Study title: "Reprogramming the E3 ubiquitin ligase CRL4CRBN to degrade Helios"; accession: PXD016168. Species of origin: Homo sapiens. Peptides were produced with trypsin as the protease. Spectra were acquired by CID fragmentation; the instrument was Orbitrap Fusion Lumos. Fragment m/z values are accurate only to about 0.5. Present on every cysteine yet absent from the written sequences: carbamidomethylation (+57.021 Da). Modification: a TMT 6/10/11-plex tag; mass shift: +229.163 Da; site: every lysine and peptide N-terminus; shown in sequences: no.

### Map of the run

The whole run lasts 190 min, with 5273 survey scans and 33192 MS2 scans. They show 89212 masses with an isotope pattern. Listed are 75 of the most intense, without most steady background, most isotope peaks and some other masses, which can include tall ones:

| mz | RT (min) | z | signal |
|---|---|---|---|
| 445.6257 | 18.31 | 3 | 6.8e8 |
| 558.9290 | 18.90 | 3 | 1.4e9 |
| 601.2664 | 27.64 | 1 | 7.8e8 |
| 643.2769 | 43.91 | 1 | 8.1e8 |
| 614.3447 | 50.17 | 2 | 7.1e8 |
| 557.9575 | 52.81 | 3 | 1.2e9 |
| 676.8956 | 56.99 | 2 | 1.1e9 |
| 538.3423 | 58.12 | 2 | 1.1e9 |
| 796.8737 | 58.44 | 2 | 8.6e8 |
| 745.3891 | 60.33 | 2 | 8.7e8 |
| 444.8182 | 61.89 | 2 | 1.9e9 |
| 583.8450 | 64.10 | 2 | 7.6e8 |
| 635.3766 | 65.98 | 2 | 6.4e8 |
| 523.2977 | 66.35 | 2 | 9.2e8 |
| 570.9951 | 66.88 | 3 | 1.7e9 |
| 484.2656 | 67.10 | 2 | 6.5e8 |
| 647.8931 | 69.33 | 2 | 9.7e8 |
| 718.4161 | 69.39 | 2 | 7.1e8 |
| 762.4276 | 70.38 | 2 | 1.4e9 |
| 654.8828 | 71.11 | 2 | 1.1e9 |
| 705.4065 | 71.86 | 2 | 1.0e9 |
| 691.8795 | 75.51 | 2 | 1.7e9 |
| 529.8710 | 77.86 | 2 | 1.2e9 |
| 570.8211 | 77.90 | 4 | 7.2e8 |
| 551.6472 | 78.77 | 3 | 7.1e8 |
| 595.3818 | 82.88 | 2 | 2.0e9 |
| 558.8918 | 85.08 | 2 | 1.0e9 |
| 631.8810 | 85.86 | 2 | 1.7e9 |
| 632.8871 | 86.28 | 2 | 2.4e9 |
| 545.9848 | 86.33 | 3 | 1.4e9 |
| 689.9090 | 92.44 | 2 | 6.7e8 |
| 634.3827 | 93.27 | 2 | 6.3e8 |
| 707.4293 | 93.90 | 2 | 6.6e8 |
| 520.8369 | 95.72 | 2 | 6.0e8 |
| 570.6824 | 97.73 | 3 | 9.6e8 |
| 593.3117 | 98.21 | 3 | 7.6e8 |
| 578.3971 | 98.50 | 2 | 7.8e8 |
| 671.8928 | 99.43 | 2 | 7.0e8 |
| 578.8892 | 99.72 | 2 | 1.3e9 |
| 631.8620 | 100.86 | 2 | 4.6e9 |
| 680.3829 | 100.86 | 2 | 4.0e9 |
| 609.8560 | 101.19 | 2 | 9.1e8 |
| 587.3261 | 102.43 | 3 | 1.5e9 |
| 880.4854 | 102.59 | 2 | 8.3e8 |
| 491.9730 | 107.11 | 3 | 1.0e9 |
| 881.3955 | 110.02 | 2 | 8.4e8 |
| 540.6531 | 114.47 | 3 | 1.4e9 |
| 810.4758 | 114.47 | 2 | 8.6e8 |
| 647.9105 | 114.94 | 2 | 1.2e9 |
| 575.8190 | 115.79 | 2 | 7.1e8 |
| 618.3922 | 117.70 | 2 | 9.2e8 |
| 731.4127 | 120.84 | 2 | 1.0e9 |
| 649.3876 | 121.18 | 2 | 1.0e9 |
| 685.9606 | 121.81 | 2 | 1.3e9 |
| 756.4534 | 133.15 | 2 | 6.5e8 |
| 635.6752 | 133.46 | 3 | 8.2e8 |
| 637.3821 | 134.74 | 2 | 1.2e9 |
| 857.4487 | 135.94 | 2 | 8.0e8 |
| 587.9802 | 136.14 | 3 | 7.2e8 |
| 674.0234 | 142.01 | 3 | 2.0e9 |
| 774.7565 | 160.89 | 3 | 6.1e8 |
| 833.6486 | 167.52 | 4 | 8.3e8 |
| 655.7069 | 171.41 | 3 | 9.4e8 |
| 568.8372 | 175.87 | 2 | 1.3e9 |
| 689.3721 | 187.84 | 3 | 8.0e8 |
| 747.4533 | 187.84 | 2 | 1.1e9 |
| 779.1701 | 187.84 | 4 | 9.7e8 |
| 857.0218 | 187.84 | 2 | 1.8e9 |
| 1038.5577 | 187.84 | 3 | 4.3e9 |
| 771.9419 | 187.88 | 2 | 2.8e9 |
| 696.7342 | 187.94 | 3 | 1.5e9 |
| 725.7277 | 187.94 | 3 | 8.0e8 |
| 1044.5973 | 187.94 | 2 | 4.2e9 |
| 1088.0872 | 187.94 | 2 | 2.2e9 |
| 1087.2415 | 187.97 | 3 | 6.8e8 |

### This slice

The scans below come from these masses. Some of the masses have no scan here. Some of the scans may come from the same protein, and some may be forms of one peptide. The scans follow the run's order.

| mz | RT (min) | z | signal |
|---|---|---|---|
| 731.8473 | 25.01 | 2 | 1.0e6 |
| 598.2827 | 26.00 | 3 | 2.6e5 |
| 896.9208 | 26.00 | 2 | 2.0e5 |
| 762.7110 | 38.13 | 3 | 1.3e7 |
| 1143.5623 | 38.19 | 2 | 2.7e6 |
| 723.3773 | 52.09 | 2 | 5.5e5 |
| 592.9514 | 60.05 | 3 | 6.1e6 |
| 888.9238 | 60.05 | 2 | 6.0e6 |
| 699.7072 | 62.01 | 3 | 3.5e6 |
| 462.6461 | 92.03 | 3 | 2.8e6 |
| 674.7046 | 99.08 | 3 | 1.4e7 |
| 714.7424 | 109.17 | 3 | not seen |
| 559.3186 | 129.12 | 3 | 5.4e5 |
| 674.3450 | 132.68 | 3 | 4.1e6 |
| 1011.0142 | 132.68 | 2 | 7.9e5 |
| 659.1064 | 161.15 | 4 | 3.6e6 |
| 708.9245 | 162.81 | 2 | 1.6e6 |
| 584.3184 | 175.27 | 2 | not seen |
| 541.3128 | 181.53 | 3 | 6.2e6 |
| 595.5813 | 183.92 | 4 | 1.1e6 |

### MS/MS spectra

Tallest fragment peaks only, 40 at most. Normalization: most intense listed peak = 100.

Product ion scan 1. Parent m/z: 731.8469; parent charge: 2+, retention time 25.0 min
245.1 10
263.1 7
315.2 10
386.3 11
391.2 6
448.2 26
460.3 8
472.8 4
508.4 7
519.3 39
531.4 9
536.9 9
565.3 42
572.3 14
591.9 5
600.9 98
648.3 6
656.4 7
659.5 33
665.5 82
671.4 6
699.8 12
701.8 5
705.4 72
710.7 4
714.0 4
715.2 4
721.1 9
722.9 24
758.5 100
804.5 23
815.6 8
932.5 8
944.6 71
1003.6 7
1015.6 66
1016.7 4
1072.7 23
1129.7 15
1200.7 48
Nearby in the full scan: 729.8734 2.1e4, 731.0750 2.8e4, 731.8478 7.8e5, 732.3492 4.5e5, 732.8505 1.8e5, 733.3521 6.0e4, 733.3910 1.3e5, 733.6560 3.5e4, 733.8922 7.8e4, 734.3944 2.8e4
Proposed peptide: TEAGAVGEAGGAED [confident, 99%]
From: Nonsense-mediated mRNA decay factor SMG8 (SMG8, Q8ND04)
Peak identities: [(245.1, "y2-18"), (263.1, "y2"), (391.2, "y4"), (448.2, "y5"), (460.3, "b2"), (519.3, "y6"), (531.4, "b3"), (648.3, "y7"), (659.5, "b5"), (705.4, "y8"), (722.9, "prec-18^2"), (758.5, "b6"), (804.5, "y9"), (815.6, "b7"), (932.5, "y11"), (944.6, "b8"), (1003.6, "y12"), (1015.6, "b9"), (1016.7, "b9 iso1"), (1072.7, "b10"), (1129.7, "b11"), (1200.7, "b12")]

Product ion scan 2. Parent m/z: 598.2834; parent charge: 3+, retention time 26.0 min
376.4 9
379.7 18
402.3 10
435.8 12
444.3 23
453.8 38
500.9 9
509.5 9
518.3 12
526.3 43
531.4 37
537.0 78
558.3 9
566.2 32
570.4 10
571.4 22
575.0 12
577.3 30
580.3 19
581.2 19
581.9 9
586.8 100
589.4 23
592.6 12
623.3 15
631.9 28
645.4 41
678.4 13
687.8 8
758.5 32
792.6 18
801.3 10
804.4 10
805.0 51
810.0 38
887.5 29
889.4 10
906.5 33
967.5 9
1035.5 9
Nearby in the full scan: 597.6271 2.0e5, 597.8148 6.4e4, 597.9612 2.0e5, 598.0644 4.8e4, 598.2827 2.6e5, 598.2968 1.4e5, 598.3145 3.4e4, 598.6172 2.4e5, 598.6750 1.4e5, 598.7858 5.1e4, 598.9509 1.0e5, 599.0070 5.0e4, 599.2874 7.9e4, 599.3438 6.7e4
Proposed peptide: DGENLENNM[Oxidation]ENLR [confident, 99%]
From: Ras GTPase-activating protein 3 (RASA3, Q14644)
Peak identities: [(402.3, "b2 or y3"), (444.3, "b6^2"), (453.8, "y7^2"), (509.5, "y8-18^2"), (518.3, "y8^2"), (531.4, "y4"), (558.3, "b8^2"), (575.0, "y9^2"), (592.6, "prec-18^3"), (631.9, "y10^2 or b9^2"), (645.4, "b4"), (678.4, "y5"), (758.5, "b5"), (792.6, "y6"), (810.0, "b12^2"), (887.5, "b6"), (906.5, "y7"), (1035.5, "y8")]

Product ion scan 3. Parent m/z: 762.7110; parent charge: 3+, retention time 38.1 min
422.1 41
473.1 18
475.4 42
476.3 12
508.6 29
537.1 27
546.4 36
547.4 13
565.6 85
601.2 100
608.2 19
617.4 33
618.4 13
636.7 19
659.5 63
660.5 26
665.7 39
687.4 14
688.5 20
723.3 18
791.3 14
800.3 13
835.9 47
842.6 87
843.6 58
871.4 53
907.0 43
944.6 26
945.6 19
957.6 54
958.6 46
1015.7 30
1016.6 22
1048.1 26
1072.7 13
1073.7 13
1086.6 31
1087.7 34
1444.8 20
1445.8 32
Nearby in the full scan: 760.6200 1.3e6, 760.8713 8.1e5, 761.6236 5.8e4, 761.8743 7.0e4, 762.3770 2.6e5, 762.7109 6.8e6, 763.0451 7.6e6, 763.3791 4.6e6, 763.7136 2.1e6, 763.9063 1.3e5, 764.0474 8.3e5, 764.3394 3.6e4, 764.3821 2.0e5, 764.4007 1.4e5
Relative to scan 1, this peptide measures about 823.43 Da heavier. The peaks in common include scan 1's b5, b8, b9 and b10. Shifted by that mass: scan 1's y2 to 1086.6 (y12 here).
Proposed peptide: TEAGAVGEAGGAEDPGAAAGGSVR [fairly confident, 90%]
From: Nonsense-mediated mRNA decay factor SMG8 (SMG8, Q8ND04)
Peak identities: [(422.1, "y10^2"), (473.1, "b8^2"), (475.4, "y5"), (476.3, "y5 iso1"), (508.6, "b9^2"), (537.1, "b10^2"), (546.4, "y6"), (547.4, "y6 iso1"), (601.2, "b12^2"), (608.2, "y14^2"), (617.4, "y7"), (618.4, "y7 iso1"), (636.7, "y15^2"), (659.5, "b5"), (660.5, "b5 iso1"), (665.7, "b13^2"), (688.5, "y8"), (723.3, "b14^2"), (800.3, "b16^2"), (835.9, "b17^2"), (842.6, "y10"), (843.6, "y10 iso1"), (944.6, "b8"), (945.6, "b8 iso1"), (957.6, "y11"), (1015.7, "b9"), (1016.6, "b9 iso1"), (1072.7, "b10"), (1086.6, "y12"), (1444.8, "b14")]

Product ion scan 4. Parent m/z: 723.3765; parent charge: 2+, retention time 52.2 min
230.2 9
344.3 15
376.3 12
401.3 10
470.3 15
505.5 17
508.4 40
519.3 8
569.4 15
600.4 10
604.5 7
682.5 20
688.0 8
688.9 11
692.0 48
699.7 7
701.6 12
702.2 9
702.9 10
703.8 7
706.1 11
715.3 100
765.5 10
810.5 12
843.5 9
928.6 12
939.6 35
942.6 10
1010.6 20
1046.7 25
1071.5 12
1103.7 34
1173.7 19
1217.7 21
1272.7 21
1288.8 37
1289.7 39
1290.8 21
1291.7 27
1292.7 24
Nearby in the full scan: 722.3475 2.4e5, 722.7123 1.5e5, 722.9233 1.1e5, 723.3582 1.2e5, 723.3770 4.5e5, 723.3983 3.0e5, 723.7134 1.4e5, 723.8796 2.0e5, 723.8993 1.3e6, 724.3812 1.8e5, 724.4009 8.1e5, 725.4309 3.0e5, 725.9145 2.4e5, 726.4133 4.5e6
Proposed peptide: no confident match

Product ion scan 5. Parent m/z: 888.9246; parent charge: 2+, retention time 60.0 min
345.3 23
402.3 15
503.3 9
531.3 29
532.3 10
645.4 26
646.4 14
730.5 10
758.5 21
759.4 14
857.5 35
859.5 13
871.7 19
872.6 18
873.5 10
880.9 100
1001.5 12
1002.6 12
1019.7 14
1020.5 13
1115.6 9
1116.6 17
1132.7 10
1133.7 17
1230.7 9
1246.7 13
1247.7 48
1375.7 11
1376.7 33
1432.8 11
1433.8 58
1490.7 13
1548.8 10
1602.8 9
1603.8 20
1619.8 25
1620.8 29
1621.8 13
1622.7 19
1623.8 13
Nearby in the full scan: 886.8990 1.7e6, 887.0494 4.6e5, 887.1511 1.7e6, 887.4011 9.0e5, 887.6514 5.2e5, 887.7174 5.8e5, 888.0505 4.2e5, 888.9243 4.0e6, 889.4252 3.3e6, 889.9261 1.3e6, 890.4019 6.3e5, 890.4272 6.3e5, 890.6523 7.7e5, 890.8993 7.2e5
Compared with scan 2, this peptide measures about 15.99 Da lighter. The peaks in common include that scan's b4 and b5. Moved by the same mass: scan 2's y8 to 1019.7.
Proposed peptide: DGENLENNMENLR [confident, 99%]
From: Ras GTPase-activating protein 3 (RASA3, Q14644)
Peak identities: [(345.3, "b1"), (402.3, "b2 or y3"), (503.3, "a3"), (531.3, "y4 or b3"), (645.4, "b4"), (646.4, "b4 iso1"), (730.5, "a5"), (758.5, "b5"), (880.9, "prec-17^2"), (1001.5, "b7"), (1002.6, "y8-17"), (1019.7, "y8"), (1115.6, "b8"), (1132.7, "y9"), (1246.7, "y10"), (1375.7, "b10 or y11"), (1432.8, "y12"), (1602.8, "b12")]

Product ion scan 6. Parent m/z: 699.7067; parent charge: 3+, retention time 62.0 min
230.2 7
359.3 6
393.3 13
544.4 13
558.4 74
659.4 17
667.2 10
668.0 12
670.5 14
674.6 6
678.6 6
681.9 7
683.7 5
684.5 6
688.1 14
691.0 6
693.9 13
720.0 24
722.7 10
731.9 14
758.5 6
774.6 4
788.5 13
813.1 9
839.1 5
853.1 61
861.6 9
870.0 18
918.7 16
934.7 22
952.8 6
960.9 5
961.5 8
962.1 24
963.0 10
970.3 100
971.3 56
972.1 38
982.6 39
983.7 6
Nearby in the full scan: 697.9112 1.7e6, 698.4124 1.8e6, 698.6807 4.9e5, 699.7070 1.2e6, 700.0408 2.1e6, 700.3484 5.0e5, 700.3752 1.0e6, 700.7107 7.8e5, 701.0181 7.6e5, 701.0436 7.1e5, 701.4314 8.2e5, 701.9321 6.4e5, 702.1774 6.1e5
Proposed peptide: ENGEVKPYSIEMSR [confident, 99%]
From: COMM domain-containing protein 8 (COMMD8, Q9NX08)
Peak identities: [(359.3, "b1"), (393.3, "y3"), (558.4, "b6^2"), (659.4, "b4"), (670.5, "y9^2"), (693.9, "prec-18^3"), (720.0, "y10^2"), (731.9, "b9^2"), (758.5, "b5"), (788.5, "b10^2"), (813.1, "y12^2"), (853.1, "b11^2"), (870.0, "y13^2"), (918.7, "b12^2"), (962.1, "b13^2"), (982.6, "y8"), (983.7, "y8 iso1")]

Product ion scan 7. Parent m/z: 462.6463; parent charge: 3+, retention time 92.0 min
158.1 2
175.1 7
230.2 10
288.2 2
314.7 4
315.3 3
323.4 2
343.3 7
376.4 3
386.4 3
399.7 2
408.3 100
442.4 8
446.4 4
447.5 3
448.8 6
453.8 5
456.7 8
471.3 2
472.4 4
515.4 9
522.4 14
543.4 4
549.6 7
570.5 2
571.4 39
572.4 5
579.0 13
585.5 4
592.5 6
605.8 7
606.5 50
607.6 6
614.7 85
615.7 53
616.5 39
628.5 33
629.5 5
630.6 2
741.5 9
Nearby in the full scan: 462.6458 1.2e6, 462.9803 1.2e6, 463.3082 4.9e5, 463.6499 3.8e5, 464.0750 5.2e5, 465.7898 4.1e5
Proposed peptide: IVEGILKR [confident, 99%]
From: Elongin-B (ELOB, Q15370)
Peak identities: [(175.1, "y1"), (323.4, "y3^2"), (343.3, "b1"), (408.3, "y5^2"), (442.4, "b2"), (456.7, "prec-18^3"), (515.4, "y2-17"), (522.4, "y7^2"), (543.4, "a3"), (571.4, "b3"), (572.4, "b3 iso1"), (606.5, "b7^2"), (628.5, "b4"), (629.5, "b4 iso1"), (741.5, "b5")]

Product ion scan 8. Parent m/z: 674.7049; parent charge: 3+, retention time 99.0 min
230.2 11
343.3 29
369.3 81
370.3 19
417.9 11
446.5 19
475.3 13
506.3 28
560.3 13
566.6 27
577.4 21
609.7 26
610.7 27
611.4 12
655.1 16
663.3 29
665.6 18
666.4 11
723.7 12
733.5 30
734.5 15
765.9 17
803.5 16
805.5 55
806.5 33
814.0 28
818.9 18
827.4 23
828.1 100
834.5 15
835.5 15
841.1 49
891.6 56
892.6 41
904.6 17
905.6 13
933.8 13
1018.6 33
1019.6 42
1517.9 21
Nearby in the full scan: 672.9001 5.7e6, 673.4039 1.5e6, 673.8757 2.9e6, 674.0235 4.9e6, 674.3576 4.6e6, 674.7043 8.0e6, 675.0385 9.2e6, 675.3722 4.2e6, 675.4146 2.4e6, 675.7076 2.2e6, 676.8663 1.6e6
Proposed peptide: IPYSDVNIGTGVAHPPR [confident, 99%]
From: Endoplasmic reticulum mannosyl-oligosaccharide 1,2-alpha-mannosidase (MAN1B1, Q9UKM7)
Peak identities: [(343.3, "b1"), (369.3, "y3"), (370.3, "y3 iso1"), (417.9, "y8^2"), (446.5, "y9^2"), (506.3, "y4"), (560.3, "y5-17 or y11^2"), (566.6, "b8^2"), (577.4, "y5"), (609.7, "y12^2"), (723.7, "b12^2"), (733.5, "y7"), (734.5, "y7 iso1"), (805.5, "b5"), (806.5, "b5 iso1"), (827.4, "b14^2"), (834.5, "y8"), (891.6, "y9"), (904.6, "b6"), (1018.6, "b7")]

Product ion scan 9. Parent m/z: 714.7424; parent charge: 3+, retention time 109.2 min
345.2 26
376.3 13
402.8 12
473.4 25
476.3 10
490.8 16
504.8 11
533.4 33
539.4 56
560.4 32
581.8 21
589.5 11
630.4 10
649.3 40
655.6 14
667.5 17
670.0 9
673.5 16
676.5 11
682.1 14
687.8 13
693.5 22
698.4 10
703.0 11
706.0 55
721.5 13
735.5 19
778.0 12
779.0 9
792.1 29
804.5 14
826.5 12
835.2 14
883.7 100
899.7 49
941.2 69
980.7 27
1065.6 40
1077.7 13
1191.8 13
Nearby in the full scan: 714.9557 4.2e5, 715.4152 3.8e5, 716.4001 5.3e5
Proposed peptide: DPPQHFGGPPPLISPK [confident, 99%]
From: Genetic suppressor element 1 (GSE1, Q14687)
Peak identities: [(345.2, "b1"), (376.3, "y1"), (402.8, "b5^2"), (473.4, "y2"), (476.3, "b6^2"), (504.8, "b7^2"), (533.4, "b8^2"), (539.4, "y8^2 or b3"), (560.4, "y3"), (581.8, "b9^2"), (630.4, "b10^2"), (649.3, "b4-18"), (667.5, "b4"), (670.0, "y11^2 or b11-18^2"), (673.5, "y4"), (735.5, "b12^2"), (792.1, "b13^2"), (804.5, "b5"), (826.5, "b14-18^2"), (883.7, "y6"), (899.7, "y15^2"), (980.7, "y7"), (1065.6, "b8"), (1077.7, "y8"), (1191.8, "y10")]

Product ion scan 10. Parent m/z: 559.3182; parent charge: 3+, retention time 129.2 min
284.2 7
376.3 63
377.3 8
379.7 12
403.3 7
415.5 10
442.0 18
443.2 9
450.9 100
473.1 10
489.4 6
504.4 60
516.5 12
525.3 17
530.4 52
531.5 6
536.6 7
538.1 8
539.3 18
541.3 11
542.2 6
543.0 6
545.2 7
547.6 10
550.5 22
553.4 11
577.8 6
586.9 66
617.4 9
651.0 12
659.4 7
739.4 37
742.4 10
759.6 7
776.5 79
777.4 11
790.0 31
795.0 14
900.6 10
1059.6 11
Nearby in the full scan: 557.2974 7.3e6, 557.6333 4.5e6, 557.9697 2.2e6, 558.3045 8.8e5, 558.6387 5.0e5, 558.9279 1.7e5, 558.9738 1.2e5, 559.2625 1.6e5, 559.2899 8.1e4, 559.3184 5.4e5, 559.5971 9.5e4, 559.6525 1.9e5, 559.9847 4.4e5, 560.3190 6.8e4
Proposed peptide: SSWSVPDALQK [fairly confident, 90%]
From: Stromal interaction molecule 2 (STIM2, Q9P246)
Peak identities: [(376.3, "y1"), (377.3, "y1 iso1"), (379.7, "b5-18^2"), (442.0, "y6-18^2"), (450.9, "y6^2"), (504.4, "y2"), (530.4, "b8^2"), (553.4, "prec-18^3"), (577.8, "b9-18^2"), (586.9, "b9^2"), (617.4, "y3"), (651.0, "b10^2"), (659.4, "b4-18"), (776.5, "b5"), (777.4, "b5 iso1"), (900.6, "y6"), (1059.6, "b8")]

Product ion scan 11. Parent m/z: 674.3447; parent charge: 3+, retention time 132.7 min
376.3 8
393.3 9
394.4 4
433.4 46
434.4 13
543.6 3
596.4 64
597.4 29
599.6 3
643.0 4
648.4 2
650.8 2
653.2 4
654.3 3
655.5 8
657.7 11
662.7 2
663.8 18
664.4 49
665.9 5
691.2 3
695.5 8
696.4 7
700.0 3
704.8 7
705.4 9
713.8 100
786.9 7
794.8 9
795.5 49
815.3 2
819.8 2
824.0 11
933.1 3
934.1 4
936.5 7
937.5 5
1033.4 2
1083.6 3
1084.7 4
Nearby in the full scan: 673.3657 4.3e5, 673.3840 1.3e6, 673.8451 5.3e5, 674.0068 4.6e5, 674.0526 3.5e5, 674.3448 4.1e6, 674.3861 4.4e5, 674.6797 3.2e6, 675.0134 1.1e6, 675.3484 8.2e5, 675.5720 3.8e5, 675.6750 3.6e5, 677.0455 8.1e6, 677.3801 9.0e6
Proposed peptide: YPNNSMFNEVYGK [confident, 99%]
From: Nonsense-mediated mRNA decay factor SMG7 (SMG7, Q92540)
Peak identities: [(376.3, "y1"), (393.3, "b1"), (433.4, "y2"), (434.4, "y2 iso1"), (543.6, "y7^2"), (596.4, "y3"), (597.4, "y3 iso1"), (663.8, "b9^2"), (695.5, "y4"), (713.8, "b10^2"), (794.8, "b11^2"), (936.5, "b6"), (937.5, "b6 iso1"), (1083.6, "b7")]

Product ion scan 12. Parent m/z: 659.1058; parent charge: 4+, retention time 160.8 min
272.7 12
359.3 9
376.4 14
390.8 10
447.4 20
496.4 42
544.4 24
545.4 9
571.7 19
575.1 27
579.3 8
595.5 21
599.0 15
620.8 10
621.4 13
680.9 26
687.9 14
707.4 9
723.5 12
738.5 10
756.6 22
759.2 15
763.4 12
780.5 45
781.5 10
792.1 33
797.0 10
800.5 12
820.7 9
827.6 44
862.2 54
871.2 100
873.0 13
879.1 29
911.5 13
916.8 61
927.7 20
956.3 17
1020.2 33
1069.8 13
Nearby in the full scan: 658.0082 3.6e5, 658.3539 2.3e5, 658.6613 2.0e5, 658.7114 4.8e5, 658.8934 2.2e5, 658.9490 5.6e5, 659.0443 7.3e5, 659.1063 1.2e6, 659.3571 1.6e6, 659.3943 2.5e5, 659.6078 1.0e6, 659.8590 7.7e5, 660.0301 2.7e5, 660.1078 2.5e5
Proposed peptide: LEYFEERPFAAASIGQVHLAR [confident, 99%]
From: Atypical kinase COQ8A, mitochondrial (COQ8A, Q8NI60)
Peak identities: [(359.3, "y3"), (390.8, "y7^2"), (496.4, "y4"), (595.5, "y5"), (599.0, "b7^2"), (723.5, "y6"), (756.6, "b10^2"), (763.4, "y7-17"), (780.5, "y7"), (781.5, "y7 iso1"), (792.1, "b11^2"), (820.7, "b20^3"), (827.6, "b12^2"), (862.2, "y16^2"), (871.2, "b13^2"), (911.5, "b5"), (927.7, "b14^2"), (956.3, "b15^2"), (1020.2, "b16^2"), (1069.8, "b17^2")]

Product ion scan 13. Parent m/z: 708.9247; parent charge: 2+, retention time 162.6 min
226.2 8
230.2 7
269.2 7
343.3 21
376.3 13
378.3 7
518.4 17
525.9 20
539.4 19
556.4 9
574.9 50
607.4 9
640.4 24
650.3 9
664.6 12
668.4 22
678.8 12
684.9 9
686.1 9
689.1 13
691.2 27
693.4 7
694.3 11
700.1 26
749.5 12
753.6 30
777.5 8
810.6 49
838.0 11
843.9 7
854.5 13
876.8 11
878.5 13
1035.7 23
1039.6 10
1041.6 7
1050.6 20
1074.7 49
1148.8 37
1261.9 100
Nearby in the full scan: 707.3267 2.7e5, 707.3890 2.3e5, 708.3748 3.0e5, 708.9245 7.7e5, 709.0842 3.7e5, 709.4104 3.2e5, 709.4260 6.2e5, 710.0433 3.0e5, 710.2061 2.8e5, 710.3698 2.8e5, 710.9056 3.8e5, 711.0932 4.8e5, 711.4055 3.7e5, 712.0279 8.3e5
Proposed peptide: LPAELGPQLLH [confident, 99%]
From: COMM domain-containing protein 8 (COMMD8, Q9NX08)
Peak identities: [(269.2, "y2"), (343.3, "b1"), (607.4, "y5"), (640.4, "b4"), (664.6, "y6"), (700.1, "prec-18^2"), (753.6, "b5"), (777.5, "y7"), (810.6, "b6"), (1035.7, "b8"), (1074.7, "y10"), (1148.8, "b9"), (1261.9, "b10")]

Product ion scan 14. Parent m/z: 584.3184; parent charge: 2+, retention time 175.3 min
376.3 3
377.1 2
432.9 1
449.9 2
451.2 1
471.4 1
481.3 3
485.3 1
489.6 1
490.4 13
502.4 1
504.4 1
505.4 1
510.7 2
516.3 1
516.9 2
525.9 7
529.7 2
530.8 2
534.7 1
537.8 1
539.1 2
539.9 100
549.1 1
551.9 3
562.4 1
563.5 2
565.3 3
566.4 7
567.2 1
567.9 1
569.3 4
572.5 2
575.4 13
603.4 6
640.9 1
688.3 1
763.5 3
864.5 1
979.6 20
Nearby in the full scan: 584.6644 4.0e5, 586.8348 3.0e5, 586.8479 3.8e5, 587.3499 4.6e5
Proposed peptide: FLICTDVA [confident, 99%]
From: ATP-dependent RNA helicase DDX1 (DDX1, Q92499)
Peak identities: [(490.4, "b2"), (565.3, "y5"), (603.4, "b3"), (763.5, "b4"), (979.6, "b6")]

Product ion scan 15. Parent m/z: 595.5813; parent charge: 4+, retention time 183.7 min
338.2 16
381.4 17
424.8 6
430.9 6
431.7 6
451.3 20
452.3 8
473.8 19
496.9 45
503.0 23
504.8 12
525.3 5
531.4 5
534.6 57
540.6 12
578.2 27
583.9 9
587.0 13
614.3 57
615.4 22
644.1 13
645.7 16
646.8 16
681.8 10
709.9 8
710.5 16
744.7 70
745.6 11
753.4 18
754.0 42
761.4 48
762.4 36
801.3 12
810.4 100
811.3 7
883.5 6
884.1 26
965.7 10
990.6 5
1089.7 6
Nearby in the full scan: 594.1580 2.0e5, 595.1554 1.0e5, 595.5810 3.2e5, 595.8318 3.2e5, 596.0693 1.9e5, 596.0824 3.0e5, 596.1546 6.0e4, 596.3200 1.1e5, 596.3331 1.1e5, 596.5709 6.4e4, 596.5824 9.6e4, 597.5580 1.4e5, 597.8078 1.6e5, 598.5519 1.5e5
Proposed peptide: HNLLRPETVESLFYLYR [confident, 99%]
From: Endoplasmic reticulum mannosyl-oligosaccharide 1,2-alpha-mannosidase (MAN1B1, Q9UKM7)
Peak identities: [(338.2, "y2"), (381.4, "y5^2"), (430.9, "b9^3"), (451.3, "y3"), (452.3, "y3 iso1"), (473.8, "b10^3"), (503.0, "b11^3"), (540.6, "b12^3"), (614.3, "y4"), (615.4, "y4 iso1"), (645.7, "b9^2 or y10^2"), (681.8, "b15^3"), (709.9, "b10^2"), (753.4, "b11^2"), (761.4, "y5"), (810.4, "b12^2"), (883.5, "b13^2"), (1089.7, "b7")]

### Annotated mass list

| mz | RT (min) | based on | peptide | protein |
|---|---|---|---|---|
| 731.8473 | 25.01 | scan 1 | TEAGAVGEAGGAED | SMG8 |
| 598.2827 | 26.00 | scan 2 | DGENLENNM[Oxidation]ENLR | RASA3 |
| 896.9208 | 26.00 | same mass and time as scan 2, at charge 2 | DGENLENNM[Oxidation]ENLR | RASA3 |
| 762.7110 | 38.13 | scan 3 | TEAGAVGEAGGAEDPGAAAGGSVR | SMG8 |
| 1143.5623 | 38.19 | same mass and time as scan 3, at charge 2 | TEAGAVGEAGGAEDPGAAAGGSVR | SMG8 |
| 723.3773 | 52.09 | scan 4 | unknown | - |
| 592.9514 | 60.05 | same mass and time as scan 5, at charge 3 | DGENLENNMENLR | RASA3 |
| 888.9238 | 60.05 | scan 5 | DGENLENNMENLR | RASA3 |
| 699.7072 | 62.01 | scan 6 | ENGEVKPYSIEMSR | COMMD8 |
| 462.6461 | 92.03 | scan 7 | IVEGILKR | ELOB |
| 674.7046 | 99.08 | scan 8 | IPYSDVNIGTGVAHPPR | MAN1B1 |
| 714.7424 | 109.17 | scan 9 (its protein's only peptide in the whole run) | DPPQHFGGPPPLISPK | GSE1 (rests on one peptide) |
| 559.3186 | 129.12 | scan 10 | SSWSVPDALQK | STIM2 |
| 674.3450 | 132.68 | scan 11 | YPNNSMFNEVYGK | SMG7 |
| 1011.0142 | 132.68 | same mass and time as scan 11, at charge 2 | YPNNSMFNEVYGK | SMG7 |
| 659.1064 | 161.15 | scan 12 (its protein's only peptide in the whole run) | LEYFEERPFAAASIGQVHLAR | COQ8A (rests on one peptide) |
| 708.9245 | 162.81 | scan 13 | LPAELGPQLLH | COMMD8 |
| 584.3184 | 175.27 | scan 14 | FLICTDVA | DDX1 |
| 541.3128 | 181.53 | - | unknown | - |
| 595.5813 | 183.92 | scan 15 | HNLLRPETVESLFYLYR | MAN1B1 |

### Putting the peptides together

- Scans 1 and 3: 2 peptides of Nonsense-mediated mRNA decay factor SMG8 (SMG8, Q8ND04). These scans cover residues 94-117 of its 991 residues.
- Scans 6 and 13: 2 peptides of COMM domain-containing protein 8 (COMMD8, Q9NX08). These scans cover residues 15-25 and 149-162 of its 183 residues.
- Scans 8 and 15: 2 peptides of Endoplasmic reticulum mannosyl-oligosaccharide 1,2-alpha-mannosidase (MAN1B1, Q9UKM7). These scans cover residues 372-388 and 593-609 of its 699 residues.